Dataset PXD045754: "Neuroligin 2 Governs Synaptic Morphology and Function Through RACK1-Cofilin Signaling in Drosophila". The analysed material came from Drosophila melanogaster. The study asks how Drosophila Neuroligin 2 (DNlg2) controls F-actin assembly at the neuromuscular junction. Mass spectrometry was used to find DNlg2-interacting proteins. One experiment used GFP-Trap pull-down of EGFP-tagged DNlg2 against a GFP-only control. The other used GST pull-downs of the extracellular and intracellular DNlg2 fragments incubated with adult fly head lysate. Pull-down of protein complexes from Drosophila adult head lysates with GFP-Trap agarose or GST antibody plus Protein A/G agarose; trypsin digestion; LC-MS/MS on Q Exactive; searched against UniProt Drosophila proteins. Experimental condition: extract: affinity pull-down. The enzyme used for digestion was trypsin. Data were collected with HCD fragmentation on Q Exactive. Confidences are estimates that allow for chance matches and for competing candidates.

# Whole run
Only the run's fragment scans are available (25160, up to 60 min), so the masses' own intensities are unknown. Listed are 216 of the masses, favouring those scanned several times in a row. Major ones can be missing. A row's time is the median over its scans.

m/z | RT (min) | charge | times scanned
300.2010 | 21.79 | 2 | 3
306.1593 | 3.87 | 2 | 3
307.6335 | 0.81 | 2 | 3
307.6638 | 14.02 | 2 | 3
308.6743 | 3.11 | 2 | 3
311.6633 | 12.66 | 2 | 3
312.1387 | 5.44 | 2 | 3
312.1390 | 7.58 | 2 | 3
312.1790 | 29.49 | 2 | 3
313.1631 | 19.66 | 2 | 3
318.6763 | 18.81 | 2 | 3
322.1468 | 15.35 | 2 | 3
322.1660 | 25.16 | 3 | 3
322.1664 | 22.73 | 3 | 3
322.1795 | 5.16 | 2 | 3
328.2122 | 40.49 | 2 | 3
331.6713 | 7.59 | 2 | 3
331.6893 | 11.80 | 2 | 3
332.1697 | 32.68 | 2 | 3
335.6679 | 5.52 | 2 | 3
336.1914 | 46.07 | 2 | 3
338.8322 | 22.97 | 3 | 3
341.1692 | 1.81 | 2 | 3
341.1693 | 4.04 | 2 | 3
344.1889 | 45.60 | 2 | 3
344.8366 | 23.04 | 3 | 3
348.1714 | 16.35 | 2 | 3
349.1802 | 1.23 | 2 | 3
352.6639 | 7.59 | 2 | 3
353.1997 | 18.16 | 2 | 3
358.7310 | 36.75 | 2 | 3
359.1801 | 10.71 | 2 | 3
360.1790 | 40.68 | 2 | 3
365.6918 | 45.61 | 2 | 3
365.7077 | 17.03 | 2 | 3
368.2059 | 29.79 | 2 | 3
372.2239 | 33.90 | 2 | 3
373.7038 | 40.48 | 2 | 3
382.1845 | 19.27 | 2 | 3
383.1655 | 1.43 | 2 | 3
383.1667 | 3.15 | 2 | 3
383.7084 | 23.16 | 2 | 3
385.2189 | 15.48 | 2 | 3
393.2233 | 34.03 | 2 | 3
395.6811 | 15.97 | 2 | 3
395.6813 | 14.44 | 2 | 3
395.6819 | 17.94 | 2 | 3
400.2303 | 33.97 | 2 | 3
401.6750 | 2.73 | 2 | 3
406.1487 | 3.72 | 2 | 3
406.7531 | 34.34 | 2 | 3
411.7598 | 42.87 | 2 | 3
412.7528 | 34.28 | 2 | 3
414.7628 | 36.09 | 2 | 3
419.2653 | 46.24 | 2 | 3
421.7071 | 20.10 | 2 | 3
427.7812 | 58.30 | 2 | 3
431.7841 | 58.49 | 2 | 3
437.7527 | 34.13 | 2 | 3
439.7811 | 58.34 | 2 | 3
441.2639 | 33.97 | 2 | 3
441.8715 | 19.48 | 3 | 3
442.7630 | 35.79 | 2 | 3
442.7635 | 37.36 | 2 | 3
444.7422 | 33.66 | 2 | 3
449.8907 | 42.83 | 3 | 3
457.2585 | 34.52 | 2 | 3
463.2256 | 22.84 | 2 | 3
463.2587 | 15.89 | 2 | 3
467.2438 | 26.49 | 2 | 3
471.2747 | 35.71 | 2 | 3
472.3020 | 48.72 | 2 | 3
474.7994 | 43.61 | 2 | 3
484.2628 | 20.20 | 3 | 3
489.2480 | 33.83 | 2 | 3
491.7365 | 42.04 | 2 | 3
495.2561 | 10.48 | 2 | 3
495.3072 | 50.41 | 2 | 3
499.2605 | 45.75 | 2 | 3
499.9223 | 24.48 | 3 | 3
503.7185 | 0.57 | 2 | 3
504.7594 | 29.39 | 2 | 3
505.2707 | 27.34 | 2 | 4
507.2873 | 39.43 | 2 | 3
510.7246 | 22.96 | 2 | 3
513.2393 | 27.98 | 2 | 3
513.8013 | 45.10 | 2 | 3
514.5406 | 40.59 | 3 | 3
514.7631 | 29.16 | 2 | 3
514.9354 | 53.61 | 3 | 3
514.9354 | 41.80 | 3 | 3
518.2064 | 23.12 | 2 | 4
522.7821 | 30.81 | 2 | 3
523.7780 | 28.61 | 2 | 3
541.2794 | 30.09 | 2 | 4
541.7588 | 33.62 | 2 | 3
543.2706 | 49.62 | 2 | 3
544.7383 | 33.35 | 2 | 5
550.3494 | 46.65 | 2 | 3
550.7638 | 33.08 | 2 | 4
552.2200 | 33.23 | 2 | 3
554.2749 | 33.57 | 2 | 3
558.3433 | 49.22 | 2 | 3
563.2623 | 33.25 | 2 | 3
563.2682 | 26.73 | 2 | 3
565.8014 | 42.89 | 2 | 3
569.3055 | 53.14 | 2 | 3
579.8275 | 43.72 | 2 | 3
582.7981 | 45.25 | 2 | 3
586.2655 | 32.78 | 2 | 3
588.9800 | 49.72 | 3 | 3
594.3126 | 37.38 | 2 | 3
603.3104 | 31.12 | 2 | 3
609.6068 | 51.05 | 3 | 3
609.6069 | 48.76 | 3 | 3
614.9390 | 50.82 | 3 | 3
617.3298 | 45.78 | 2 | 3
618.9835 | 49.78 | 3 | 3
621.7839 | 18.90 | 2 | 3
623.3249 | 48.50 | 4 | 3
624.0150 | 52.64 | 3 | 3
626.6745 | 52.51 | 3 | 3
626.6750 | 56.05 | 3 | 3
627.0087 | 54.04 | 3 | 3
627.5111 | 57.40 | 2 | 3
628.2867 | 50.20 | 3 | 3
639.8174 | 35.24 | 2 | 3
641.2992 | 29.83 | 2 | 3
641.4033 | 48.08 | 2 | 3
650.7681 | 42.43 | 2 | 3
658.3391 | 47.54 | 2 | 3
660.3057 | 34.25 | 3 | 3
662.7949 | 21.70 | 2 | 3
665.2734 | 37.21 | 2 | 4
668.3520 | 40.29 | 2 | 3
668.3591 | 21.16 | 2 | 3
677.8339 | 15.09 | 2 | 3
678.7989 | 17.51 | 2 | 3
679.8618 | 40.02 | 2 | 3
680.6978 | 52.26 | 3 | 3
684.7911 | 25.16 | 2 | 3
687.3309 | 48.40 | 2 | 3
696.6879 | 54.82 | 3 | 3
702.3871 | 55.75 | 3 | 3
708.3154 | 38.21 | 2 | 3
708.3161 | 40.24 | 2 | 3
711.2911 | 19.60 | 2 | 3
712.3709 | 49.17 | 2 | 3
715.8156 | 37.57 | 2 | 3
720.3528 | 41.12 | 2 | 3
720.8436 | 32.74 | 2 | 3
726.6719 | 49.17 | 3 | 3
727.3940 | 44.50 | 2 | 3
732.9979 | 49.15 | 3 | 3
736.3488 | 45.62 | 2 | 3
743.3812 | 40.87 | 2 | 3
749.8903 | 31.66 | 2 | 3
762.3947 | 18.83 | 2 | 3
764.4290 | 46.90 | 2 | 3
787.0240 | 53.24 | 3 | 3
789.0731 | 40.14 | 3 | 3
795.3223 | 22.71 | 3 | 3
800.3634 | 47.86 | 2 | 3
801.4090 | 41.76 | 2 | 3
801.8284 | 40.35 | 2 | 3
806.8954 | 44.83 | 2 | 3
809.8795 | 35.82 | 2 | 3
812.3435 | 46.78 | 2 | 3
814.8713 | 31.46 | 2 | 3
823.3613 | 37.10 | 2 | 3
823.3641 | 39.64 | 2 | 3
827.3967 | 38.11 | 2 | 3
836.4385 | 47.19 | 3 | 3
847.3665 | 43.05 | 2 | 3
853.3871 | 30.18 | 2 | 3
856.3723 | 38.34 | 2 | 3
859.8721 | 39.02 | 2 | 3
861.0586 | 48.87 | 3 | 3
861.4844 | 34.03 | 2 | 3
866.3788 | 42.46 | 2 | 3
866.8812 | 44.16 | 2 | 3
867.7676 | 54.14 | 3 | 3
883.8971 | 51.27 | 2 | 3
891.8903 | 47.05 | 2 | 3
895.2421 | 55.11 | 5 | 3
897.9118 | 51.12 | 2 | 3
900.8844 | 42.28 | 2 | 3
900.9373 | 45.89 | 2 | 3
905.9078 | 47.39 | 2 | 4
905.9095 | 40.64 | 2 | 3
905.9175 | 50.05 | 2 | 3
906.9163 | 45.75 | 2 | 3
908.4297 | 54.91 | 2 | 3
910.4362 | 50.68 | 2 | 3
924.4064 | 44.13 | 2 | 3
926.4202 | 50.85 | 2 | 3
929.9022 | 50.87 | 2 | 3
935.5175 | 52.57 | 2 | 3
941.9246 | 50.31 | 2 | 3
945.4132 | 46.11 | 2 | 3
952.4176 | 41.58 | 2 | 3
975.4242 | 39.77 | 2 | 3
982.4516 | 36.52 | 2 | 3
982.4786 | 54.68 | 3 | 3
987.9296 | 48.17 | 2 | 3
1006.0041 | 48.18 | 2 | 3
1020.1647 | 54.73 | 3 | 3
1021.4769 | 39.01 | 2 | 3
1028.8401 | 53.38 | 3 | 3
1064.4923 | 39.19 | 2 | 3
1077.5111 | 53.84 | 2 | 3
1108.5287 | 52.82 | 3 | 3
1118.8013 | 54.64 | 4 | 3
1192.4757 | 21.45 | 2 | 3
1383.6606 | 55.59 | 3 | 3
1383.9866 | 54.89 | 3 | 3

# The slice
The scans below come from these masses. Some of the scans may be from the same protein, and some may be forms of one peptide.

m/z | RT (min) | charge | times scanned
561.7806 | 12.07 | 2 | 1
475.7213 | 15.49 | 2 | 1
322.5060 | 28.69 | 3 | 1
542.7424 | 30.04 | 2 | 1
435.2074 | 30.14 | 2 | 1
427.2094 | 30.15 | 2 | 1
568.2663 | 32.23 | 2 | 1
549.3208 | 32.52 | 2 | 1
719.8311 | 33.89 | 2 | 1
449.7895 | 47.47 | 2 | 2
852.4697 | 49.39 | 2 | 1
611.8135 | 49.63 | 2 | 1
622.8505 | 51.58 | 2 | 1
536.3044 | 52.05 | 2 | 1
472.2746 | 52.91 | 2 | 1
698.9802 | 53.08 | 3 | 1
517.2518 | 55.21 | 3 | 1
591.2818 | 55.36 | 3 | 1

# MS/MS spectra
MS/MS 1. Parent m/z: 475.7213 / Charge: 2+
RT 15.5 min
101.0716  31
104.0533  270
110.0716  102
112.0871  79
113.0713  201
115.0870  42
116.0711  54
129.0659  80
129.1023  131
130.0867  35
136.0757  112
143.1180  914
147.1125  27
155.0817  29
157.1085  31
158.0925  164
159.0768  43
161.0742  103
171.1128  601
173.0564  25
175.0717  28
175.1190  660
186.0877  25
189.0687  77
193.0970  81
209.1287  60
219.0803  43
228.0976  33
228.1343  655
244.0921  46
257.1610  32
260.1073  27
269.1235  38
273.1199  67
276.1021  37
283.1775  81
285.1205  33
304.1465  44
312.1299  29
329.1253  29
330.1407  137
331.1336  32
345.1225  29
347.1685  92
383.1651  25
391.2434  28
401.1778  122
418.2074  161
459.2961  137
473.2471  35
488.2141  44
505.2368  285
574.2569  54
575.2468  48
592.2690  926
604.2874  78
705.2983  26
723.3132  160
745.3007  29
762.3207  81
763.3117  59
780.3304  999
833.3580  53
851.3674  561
Fragment annotation: y1 +R at 175.1190, y3 +QD at 418.2074, y4 +S at 505.2368, y6 +M[+15.9949]Q at 780.3304, b2 +AV at 171.1128, y1-H2O at 157.1085, y1-NH3 at 158.0925, y2-NH3 at 273.1199, y3-NH3 at 401.1778, y4-NH3 at 488.2141, y6-H2O at 762.3207, y6-NH3 at 763.3117, a2 at 143.1180, int QD at 244.0921, int M[+15.9949]Q at 276.1021, imm. Q at 101.0716, imm. M at 104.0533, imm. R-NH3 at 112.0871
Top candidate: AVM[+15.9949]QSQDR (about even, 55%)
From: Kinesin-like protein costa (cos, O16844), if the peptide is right

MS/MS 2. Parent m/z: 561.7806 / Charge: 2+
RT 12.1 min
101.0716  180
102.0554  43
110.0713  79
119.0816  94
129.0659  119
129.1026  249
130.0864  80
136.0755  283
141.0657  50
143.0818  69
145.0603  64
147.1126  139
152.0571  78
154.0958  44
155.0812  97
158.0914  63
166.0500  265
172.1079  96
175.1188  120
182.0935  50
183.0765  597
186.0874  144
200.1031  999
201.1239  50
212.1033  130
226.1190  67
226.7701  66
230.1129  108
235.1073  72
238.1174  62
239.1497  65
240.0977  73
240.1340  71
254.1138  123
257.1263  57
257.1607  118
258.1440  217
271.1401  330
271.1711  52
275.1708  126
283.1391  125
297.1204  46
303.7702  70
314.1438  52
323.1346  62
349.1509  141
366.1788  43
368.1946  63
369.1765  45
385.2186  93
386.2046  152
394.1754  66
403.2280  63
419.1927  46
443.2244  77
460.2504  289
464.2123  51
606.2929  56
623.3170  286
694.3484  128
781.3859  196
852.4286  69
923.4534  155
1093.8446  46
Fragment annotation: y1 +K at 147.1126, y2 +Q at 275.1708, y3 +Q at 403.2280, y4 +G at 460.2504, y5 +Y at 623.3170, y6 +A at 694.3484, y7 +S at 781.3859, y8 +A at 852.4286, y9 +A at 923.4534, b2 +AQ at 200.1031, b3 +A at 271.1401, y1-H2O at 129.1026, y1-NH3 at 130.0864, y2-H2O at 257.1607, y2-NH3 at 258.1440, y3-H2O at 385.2186, y3-NH3 at 386.2046, y4-NH3 at 443.2244, y5-NH3 at 606.2929, b2-H2O at 182.0935, b2-NH3 at 183.0765, b3-NH3 at 254.1138, a2 at 172.1079, int AA at 143.0818, int GQ-CO at 158.0914, int GQ at 186.0874, int AAS-H2O at 212.1033, int AAS at 230.1129, int AY at 235.1073, int QQ at 257.1263, int GQQ at 314.1438, int YGQ at 349.1509, imm. Q at 101.0716, imm. Y at 136.0755
Top candidate: AQAASAYGQQK (almost certain, 99%)
From: Hsc70-interacting protein 2 (HIP-R, Q86DS1)

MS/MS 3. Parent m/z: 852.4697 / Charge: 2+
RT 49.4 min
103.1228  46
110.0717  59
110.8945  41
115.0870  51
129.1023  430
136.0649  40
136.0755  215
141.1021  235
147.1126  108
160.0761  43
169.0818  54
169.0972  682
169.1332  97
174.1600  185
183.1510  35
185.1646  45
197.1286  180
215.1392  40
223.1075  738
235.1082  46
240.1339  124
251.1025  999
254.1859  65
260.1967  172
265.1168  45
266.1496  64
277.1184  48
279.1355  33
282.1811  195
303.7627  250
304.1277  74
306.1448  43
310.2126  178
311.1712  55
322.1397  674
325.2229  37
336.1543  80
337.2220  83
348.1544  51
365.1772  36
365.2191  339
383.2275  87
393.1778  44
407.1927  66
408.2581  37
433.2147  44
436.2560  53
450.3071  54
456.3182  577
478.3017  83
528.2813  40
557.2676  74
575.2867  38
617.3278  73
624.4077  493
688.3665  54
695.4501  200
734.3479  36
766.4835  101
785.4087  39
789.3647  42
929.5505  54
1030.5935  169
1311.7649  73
Fragment annotation: y1 +K at 147.1126, y2 +I at 260.1967, y4 +PV at 456.3182, y6 +PA at 624.4077, y7 +A at 695.4501, y8 +A at 766.4835, y9 +Y at 929.5505, y10 +T at 1030.5935, y13 +PAI at 1311.7649, b2 +SY at 251.1025, b3 +A at 322.1397, b4 +A at 393.1778, y1-H2O at 129.1023, b3-H2O at 304.1277, a2 at 223.1075, int AP-CO at 141.1021, int AP at 169.0972, int PV-CO at 169.1332, int PV at 197.1286, int IT at 215.1392, int YA at 235.1082, int AAP at 240.1339, int TY at 265.1168, int PAP at 266.1496, int PAI at 282.1811, int YAA at 306.1448, int PVI at 310.2126, int AAPA at 311.1712, int TYA at 336.1543, int PAPV at 365.2191, int PAIT at 383.2275, int TYAA at 407.1927, int PAPVI at 478.3017, int PAITYA at 617.3278, imm. Y at 136.0755
Top candidate: SYAAPAITYAAPAPVIK (almost certain, 99%)
From: Cuticle protein 16.5-like (CG13504, Q9W287)

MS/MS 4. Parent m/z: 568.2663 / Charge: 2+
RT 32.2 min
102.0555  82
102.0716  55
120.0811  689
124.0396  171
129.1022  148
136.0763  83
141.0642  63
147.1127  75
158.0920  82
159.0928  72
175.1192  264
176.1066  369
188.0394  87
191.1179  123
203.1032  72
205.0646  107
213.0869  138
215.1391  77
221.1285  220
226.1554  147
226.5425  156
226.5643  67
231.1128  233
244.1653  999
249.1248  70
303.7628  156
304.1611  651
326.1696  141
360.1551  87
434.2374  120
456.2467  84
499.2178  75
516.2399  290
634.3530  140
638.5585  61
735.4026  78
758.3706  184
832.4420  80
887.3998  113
Fragment annotation: y1 +R at 175.1192, y2 +E at 304.1611, y4 +PD at 516.2399, y6 +LE at 758.3706, y7 +E at 887.3998, b2 +FT at 249.1248, y1-NH3 at 158.0920, y4-NH3 at 499.2178, b2-H2O at 231.1128, b3-H2O at 360.1551, a2 at 221.1285, int PD at 213.0869, imm. E at 102.0555, imm. F at 120.0811
Top candidate: FTELEPDER (almost certain, 99%)
From: Innexin inx2 (Inx2, Q9V427)

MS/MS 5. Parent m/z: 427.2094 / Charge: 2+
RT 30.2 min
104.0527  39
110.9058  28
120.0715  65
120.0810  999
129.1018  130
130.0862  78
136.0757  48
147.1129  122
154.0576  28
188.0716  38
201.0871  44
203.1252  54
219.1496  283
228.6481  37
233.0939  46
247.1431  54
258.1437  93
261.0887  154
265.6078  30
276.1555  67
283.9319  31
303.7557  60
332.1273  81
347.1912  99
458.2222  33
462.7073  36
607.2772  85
Fragment annotation: y1 +K at 147.1129, y2 +E at 276.1555, y3 +A at 347.1912, y5 +ME at 607.2772, b2 +FV at 247.1431, y1-H2O at 129.1018, y1-NH3 at 130.0862, y2-H2O at 258.1437, y4-H2O at 458.2222, a2 at 219.1496, int EA at 201.0871, int ME-CO at 233.0939, int ME at 261.0887, int MEA at 332.1273, imm. M at 104.0527, imm. F at 120.0810
Top candidate: FVMEAEK (highly likely, 95%)
From: Larval serum protein 1 alpha chain (Lsp1alpha, P11995)

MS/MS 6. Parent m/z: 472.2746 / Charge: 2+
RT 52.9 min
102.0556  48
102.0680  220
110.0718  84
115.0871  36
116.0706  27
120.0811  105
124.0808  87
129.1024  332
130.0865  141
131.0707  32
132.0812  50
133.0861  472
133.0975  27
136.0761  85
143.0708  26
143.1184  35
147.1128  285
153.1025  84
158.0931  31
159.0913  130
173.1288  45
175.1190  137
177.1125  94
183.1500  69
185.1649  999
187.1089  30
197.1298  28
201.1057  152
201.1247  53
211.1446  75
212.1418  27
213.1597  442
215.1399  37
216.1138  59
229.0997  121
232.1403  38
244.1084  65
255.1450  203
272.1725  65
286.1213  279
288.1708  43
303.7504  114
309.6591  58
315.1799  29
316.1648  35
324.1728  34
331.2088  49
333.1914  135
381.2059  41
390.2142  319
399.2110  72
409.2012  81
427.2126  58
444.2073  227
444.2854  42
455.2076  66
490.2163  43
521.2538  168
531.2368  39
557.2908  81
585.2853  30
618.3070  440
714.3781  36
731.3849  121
Fragment annotation: y1 +K at 147.1128, y2 +W at 333.1914, y3 +G at 390.2142, y4 +M at 521.2538, y5 +P at 618.3070, y5++ at 309.6591, y6 +L at 731.3849, b2 +LV at 213.1597, y1-H2O at 129.1024, y1-NH3 at 130.0865, y2-H2O at 315.1799, y2-NH3 at 316.1648, a2 at 185.1649, int LP-CO at 183.1500, int PM-CO at 201.1057, int LP at 211.1446, int GW-CO at 216.1138, int PM at 229.0997, int GW at 244.1084, int PMG at 286.1213, imm. W at 159.0913
Top candidate: LVLPMGWK (almost certain, 99%)
From: Larval serum protein 1 alpha chain (Lsp1alpha, P11995)

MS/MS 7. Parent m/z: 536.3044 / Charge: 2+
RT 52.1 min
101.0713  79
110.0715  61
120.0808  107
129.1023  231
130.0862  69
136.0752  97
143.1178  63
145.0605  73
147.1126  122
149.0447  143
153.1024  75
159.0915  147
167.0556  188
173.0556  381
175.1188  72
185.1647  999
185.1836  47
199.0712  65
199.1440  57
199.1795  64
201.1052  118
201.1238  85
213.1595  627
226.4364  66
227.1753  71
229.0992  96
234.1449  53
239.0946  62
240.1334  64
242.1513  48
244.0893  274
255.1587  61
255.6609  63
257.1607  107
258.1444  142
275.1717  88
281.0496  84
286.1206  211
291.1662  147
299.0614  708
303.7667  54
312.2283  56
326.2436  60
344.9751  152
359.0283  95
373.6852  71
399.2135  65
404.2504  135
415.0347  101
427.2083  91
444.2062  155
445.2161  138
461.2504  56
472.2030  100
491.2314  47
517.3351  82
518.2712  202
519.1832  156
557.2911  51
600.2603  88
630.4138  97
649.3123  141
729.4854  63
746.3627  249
Fragment annotation: y1 +K at 147.1126, y2 +Q at 275.1717, y3 +W at 461.2504, y4 +G at 518.2712, y5 +M at 649.3123, y6 +P at 746.3627, y6++ at 373.6852, b2 +LV at 213.1595, b3 +L at 326.2436, y1-H2O at 129.1023, y1-NH3 at 130.0862, y2-H2O at 257.1607, y2-NH3 at 258.1444, a2 at 185.1647, int PMG at 286.1206, int PMGW at 472.2030, int PMGWQ at 600.2603, imm. Q at 101.0713, imm. W at 159.0915
Top candidate: LVLPMGWQK (almost certain, 99%)
From: Larval serum protein 1 beta chain (Lsp1beta, P11996)

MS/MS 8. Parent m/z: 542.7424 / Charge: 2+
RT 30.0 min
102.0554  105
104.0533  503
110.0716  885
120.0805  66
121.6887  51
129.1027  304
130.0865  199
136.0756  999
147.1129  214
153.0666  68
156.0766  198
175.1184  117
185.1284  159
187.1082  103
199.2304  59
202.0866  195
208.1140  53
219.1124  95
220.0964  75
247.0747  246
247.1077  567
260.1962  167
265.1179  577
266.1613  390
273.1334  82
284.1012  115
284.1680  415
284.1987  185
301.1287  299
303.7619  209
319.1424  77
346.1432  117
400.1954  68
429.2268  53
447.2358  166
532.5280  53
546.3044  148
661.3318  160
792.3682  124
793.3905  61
Fragment annotation: y1 +K at 147.1129, y3 +YH at 447.2358, y4 +V at 546.3044, y5 +D at 661.3318, y6 +M at 792.3682, y1-H2O at 129.1027, y1-NH3 at 130.0865, y2-H2O at 266.1613, y3-H2O at 429.2268, a1 at 102.0554, a2 at 265.1179, int MD at 247.0747, int YH-CO at 273.1334, int YH at 301.1287, int MDV at 346.1432, int VYH at 400.1954, imm. M at 104.0533, imm. H at 110.0716, imm. Y at 136.0756
Top candidate: EYMDVYHK (almost certain, 99%)
From: Larval serum protein 1 alpha chain (Lsp1alpha, P11995)

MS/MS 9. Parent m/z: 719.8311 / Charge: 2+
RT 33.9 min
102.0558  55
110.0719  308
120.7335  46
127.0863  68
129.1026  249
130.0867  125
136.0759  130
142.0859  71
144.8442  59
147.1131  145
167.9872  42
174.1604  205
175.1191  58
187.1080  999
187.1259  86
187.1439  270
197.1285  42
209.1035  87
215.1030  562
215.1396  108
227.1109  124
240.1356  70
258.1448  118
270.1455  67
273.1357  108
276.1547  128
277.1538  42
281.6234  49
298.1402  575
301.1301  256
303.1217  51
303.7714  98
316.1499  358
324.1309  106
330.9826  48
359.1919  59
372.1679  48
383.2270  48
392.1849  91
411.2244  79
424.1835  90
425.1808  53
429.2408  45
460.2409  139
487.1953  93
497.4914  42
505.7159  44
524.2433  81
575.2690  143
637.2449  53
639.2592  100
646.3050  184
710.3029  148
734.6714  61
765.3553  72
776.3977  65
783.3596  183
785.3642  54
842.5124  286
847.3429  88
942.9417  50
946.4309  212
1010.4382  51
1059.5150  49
Fragment annotation: y1 +K at 147.1131, y2 +E at 276.1547, y4 +TM[+15.9949] at 524.2433, y5 +D at 639.2592, y6 +A at 710.3029, y7++ +H at 424.1835, y8 +Y at 1010.4382, y8++ at 505.7159, b2 +DV at 215.1030, b3 +T at 316.1499, b4 +I at 429.2408, y1-H2O at 129.1026, y1-NH3 at 130.0867, y2-H2O at 258.1448, y3-CH4SO at 359.1919, y4-CH4SO at 460.2409, y5-CH4SO at 575.2690, y6-CH4SO at 646.3050, y7-CH4SO at 783.3596, y7-CH4SO++ at 392.1849, y8-CH4SO at 946.4309, y9-CH4SO at 1059.5150, b3-H2O at 298.1402, b4-H2O at 411.2244, a2 at 187.1080, int TI-CO at 187.1439, int TI-H2O at 197.1285, int HA at 209.1035, int TI at 215.1396, int YH-CO at 273.1357, int IY at 277.1538, int YH at 301.1301, int HAD at 324.1309, int YHA at 372.1679, int HADT at 425.1808, int YHAD at 487.1953, imm. E at 102.0558, imm. H at 110.0719, imm. Y at 136.0759
Top candidate: DVTIYHADTM[+15.9949]EK (almost certain, 99%)
From: Larval serum protein 1 alpha chain (Lsp1alpha, P11995)

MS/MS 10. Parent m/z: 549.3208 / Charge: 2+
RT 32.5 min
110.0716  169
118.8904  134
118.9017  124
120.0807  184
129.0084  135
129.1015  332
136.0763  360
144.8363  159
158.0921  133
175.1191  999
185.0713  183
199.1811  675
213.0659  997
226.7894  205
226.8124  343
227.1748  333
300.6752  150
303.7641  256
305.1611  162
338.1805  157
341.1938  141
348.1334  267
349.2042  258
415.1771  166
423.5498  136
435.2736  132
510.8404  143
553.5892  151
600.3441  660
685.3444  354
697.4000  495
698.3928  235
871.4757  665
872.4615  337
Fragment annotation: y1 +R at 175.1191, y6 at 600.3441, y6++ at 300.6752, y7 +P at 697.4000, y7++ at 349.2042, y9 +SS at 871.4757, b2 +LL at 227.1748, y1-NH3 at 158.0921, a2 at 199.1811
Top candidate: LLSSPPSVAAR (about even, 60%)
From: Mitochondrial-processing peptidase subunit alpha (Mppa, Q7K3W2), if the peptide is right

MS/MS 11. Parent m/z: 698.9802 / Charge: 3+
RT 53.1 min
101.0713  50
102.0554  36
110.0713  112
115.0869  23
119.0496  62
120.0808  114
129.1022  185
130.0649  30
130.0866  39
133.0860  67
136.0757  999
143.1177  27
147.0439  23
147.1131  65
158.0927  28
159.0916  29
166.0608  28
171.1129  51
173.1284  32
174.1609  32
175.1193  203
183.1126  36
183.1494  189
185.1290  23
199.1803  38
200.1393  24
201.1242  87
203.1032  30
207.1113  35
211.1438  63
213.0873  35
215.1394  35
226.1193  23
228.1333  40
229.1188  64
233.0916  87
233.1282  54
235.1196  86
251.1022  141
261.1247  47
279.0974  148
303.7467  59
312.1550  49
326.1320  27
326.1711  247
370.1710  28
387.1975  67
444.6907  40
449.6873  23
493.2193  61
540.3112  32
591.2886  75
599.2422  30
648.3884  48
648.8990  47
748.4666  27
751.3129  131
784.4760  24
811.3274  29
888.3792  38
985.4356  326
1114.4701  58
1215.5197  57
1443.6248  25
Fragment annotation: y1 +R at 175.1193, y3 +PD at 387.1975, y5 +GF at 591.2886, y6 +C[+57.0215] at 751.3129, y7 +H at 888.3792, y7++ at 444.6907, y8 +P at 985.4356, y8++ at 493.2193, y9 +E at 1114.4701, y10 +T at 1215.5197, y12 +DL at 1443.6248, b2 +YD at 279.0974, y1-NH3 at 158.0927, y3-NH3 at 370.1710, a2 at 251.1022, int PL-CO at 183.1494, int LD-CO at 201.1242, int PL at 211.1438, int PD at 213.0873, int LT at 215.1394, int LD at 229.1188, int YP-CO at 233.1282, int PH at 235.1196, int YP at 261.1247, int PLD at 326.1711, int PHC[+57.0215]GF at 599.2422, imm. E at 102.0554, imm. H at 110.0713, imm. F at 120.0808, imm. Y at 136.0757
Top candidate: YDYPLDLTEPHC[+57.0215]GFPDR (almost certain, 99%)
From: Larval serum protein 1 alpha chain (Lsp1alpha, P11995)

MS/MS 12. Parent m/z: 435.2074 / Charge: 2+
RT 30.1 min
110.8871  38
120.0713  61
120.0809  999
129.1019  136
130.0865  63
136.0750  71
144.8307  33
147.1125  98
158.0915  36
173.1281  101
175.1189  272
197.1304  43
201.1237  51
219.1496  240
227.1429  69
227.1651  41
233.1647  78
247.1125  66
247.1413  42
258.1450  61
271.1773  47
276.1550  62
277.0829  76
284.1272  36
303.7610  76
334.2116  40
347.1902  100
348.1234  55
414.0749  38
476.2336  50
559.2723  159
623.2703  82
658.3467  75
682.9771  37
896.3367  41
Against scan 5, this peptide measures about 16.00 Da heavier. The peaks in common include scan 5's b2, y1, y2 and y3. Shifted by that mass: scan 5's y5 to 623.2703.
Fragment annotation: y1 +K at 147.1125, y2 +E at 276.1550, y3 +A at 347.1902, y4 +E at 476.2336, y5 +M[+15.9949] at 623.2703, b2 +FV at 247.1413, y1-H2O at 129.1019, y1-NH3 at 130.0865, y2-H2O at 258.1450, y5-CH4SO at 559.2723, a2 at 219.1496, int VM[+15.9949] at 247.1125, int M[+15.9949]E at 277.0829, int M[+15.9949]EA at 348.1234, imm. F at 120.0809
Top candidate: FVM[+15.9949]EAEK (almost certain, 99%)
From: Larval serum protein 1 alpha chain (Lsp1alpha, P11995)

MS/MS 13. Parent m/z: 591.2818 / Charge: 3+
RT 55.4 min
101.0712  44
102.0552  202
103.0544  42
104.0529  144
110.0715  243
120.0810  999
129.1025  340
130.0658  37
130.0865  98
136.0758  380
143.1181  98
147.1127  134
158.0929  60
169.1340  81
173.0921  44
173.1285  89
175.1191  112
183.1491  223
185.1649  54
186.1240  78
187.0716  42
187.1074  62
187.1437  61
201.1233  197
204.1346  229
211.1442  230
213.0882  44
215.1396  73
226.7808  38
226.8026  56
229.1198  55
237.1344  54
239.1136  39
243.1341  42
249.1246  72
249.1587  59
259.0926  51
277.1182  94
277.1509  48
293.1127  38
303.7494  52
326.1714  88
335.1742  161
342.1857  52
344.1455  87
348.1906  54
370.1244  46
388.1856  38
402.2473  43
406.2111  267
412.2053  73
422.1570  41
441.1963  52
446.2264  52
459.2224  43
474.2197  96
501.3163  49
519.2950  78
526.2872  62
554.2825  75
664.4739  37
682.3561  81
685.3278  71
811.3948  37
Fragment annotation: y1 +K at 147.1127, y2 +G at 204.1346, y3 +M at 335.1742, y4 +A at 406.2111, y5 +I at 519.2950, y6 +Y at 682.3561, y7 +E at 811.3948, b2 +VE at 229.1198, b3 +D at 344.1455, b4 +P at 441.1963, b5 +L at 554.2825, b6 +M at 685.3278, y1-H2O at 129.1025, y1-NH3 at 130.0865, y2-H2O at 186.1240, y2-NH3 at 187.1074, a2 at 201.1233, a5 at 526.2872, int PL-CO at 183.1491, int PL at 211.1442, int DP at 213.0882, int FE-CO at 249.1246, int EE at 259.0926, int FE at 277.1182, int EY at 293.1127, int DPL at 326.1714, int PLM at 342.1857, int YIA at 348.1906, int EEY at 422.1570, imm. E at 102.0552, imm. M at 104.0529, imm. F at 120.0810, imm. Y at 136.0758
Top candidate: VEDPLMFEEYIAMGK (almost certain, 99%)
From: Larval serum protein 1 alpha chain (Lsp1alpha, P11995)

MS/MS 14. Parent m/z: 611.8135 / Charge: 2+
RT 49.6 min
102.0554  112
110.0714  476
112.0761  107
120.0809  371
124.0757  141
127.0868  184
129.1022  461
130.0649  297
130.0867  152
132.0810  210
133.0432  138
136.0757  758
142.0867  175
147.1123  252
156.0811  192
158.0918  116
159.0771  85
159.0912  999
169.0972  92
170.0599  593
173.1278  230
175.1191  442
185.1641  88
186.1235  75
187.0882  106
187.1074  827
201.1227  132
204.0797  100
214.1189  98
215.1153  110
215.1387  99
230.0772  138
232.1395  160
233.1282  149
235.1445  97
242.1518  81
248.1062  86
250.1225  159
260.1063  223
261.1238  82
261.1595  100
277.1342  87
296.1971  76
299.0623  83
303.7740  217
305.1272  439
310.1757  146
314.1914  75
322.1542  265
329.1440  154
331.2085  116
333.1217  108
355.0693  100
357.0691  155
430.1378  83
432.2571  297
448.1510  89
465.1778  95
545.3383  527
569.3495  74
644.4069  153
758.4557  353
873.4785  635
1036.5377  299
Fragment annotation: y1 +R at 175.1191, y2 +G at 232.1395, y3 +V at 331.2085, y4 +T at 432.2571, y5 +I at 545.3383, y6 +V at 644.4069, y7 +N at 758.4557, y8 +D at 873.4785, y9 +Y at 1036.5377, b3 +WYD at 465.1778, y1-NH3 at 158.0918, y2-NH3 at 215.1153, y6-NH3++ at 314.1914, a2 at 322.1542, int DNV at 329.1440, imm. Y at 136.0757, imm. W at 159.0912
Top candidate: WYDNVITVGR (almost certain, 99%)
From: LD46156p (CG10527, Q8MR08)

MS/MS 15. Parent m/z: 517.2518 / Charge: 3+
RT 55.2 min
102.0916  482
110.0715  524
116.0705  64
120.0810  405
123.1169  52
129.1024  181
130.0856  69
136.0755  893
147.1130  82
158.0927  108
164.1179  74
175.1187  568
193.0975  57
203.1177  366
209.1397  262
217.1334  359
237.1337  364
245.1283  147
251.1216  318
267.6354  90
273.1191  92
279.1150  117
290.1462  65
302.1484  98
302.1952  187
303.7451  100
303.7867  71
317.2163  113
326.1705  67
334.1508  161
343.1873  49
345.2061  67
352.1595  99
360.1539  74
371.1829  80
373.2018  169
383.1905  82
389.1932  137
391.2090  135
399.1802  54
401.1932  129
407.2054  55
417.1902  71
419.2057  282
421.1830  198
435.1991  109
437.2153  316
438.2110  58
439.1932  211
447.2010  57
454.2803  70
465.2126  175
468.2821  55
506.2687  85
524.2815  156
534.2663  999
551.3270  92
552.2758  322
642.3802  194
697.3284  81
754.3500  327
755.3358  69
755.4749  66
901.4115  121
Fragment annotation: y1 +R at 175.1187, y2 +D at 290.1462, y3 +F at 437.2153, y4 +P at 534.2663, y4++ at 267.6354, y5 +Y at 697.3284, y6 +G at 754.3500, y7 +F at 901.4115, b2 +HV at 237.1337, b3 +D at 352.1595, b4 +S at 439.1932, b5 +L at 552.2758, y1-NH3 at 158.0927, y2-NH3 at 273.1191, y3-H2O at 419.2057, b3-H2O at 334.1508, b4-H2O at 421.1830, a2 at 209.1397, a5 at 524.2815, int PF-CO at 217.1334, int PF at 245.1283, int PFG at 302.1484, int PFD at 360.1539, int PFGY at 465.2126, imm. H at 110.0715, imm. F at 120.0810, imm. Y at 136.0755
Top candidate: HVDSLPFGYPFDR (almost certain, 99%)
From: Larval serum protein 1 alpha chain (Lsp1alpha, P11995)

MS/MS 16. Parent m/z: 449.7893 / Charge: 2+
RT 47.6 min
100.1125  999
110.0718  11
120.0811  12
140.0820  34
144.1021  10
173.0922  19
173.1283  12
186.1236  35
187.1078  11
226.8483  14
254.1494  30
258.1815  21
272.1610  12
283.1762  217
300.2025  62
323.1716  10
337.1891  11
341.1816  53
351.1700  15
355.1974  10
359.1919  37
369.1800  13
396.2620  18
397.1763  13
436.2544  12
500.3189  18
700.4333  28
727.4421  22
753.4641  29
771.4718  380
Fragment annotation: none
Top candidate: unknown

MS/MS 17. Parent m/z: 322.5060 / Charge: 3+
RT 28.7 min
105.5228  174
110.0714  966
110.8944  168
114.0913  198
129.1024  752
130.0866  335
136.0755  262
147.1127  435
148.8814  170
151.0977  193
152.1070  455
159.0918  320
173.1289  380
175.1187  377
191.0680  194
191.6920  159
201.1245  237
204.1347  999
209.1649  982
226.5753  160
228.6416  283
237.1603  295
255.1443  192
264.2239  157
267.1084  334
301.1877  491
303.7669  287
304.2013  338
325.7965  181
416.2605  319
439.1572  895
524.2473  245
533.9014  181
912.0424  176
Fragment annotation: y1 +K at 147.1127, y2 +G at 204.1347, y3 +P at 301.1877, y3++ at 151.0977, b2 +HE at 267.1084, b4 +GD at 439.1572, y1-H2O at 129.1024, y1-NH3 at 130.0866, imm. H at 110.0714
Top candidate: HEGDLIPGK (almost certain, 99%)
From: LD46156p (CG10527, Q8MR08)

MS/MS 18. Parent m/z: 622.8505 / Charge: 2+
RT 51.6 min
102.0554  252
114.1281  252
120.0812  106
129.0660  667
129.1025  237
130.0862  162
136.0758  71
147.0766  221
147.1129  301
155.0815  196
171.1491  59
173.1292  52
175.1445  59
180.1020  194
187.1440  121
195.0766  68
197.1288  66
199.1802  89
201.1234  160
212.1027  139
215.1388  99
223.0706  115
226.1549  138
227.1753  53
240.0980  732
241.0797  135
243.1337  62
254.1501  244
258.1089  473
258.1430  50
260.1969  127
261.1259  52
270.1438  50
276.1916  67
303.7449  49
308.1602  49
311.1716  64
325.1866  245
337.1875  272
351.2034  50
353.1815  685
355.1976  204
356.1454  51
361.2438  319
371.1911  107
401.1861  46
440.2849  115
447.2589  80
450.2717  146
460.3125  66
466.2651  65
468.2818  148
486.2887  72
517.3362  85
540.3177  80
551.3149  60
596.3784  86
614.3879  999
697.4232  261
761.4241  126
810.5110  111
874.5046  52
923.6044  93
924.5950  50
Fragment annotation: y1 +K at 147.1129, y2 +L at 260.1969, y3 +T at 361.2438, y4 +V at 460.3125, y5 +G at 517.3362, y6 +P at 614.3879, y7 +M[+15.9949] at 761.4241, y8 +L at 874.5046, b2 +EQ at 258.1089, b3 +L at 371.1911, y1-H2O at 129.1025, y1-NH3 at 130.0862, y6-H2O at 596.3784, y7-CH4SO at 697.4232, y8-CH4SO at 810.5110, b2-H2O at 240.0980, b2-NH3 at 241.0797, b3-H2O at 353.1815, b4-H2O at 466.2651, a1 at 102.0554, int PG at 155.0815, int VT-CO at 173.1292, int TL-CO at 187.1440, int TL-H2O at 197.1288, int LL-CO at 199.1802, int VT at 201.1234, int TL at 215.1388, int LL at 227.1753, int PGV at 254.1501, int GVT at 258.1430, int LM[+15.9949] at 261.1259, int PGVT at 355.1976, int M[+15.9949]PGV at 401.1861, int PGVTL at 468.2818
Top candidate: EQLLM[+15.9949]PGVTLK (almost certain, 99%)
From: Larval serum protein 1 alpha chain (Lsp1alpha, P11995)

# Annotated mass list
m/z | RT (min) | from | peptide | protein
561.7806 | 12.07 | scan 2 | AQAASAYGQQK | HIP-R
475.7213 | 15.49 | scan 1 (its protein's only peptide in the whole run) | AVM[+15.9949]QSQDR (uncertain) | cos, if the peptide is right (rests on one peptide)
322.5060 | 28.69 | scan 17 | HEGDLIPGK | LD46156p (Q8MR08)
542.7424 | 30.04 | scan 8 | EYMDVYHK | Lsp1alpha
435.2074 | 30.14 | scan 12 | FVM[+15.9949]EAEK | Lsp1alpha
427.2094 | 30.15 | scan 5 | FVMEAEK | Lsp1alpha
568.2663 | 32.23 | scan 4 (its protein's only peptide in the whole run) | FTELEPDER | Inx2 (rests on one peptide)
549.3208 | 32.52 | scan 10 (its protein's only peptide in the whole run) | LLSSPPSVAAR (uncertain) | Mppa, if the peptide is right (rests on one peptide)
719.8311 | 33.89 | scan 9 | DVTIYHADTM[+15.9949]EK | Lsp1alpha
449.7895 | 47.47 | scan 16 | unassigned | -
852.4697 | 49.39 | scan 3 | SYAAPAITYAAPAPVIK | Cuticle protein 16.5-like (Q9W287)
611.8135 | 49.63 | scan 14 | WYDNVITVGR | LD46156p (Q8MR08)
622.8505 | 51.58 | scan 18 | EQLLM[+15.9949]PGVTLK | Lsp1alpha
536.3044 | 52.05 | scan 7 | LVLPMGWQK | Lsp1beta
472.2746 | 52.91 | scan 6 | LVLPMGWK | Lsp1alpha
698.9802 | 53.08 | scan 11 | YDYPLDLTEPHC[+57.0215]GFPDR | Lsp1alpha
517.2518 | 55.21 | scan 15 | HVDSLPFGYPFDR | Lsp1alpha
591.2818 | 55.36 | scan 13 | VEDPLMFEEYIAMGK | Lsp1alpha

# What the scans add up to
- Scans 5, 6, 8, 9, 11, 12, 13, 15 and 18: 8 peptides of Larval serum protein 1 alpha chain (Lsp1alpha, P11995). These scans cover residues 46-60, 173-179, 194-201, 536-546, 686-710, 749-761 and 777-788 of its 816 residues.
- Scans 14 and 17: 2 peptides of LD46156p (CG10527, Q8MR08). These scans cover residues 104-113 and 201-209 of its 308 residues.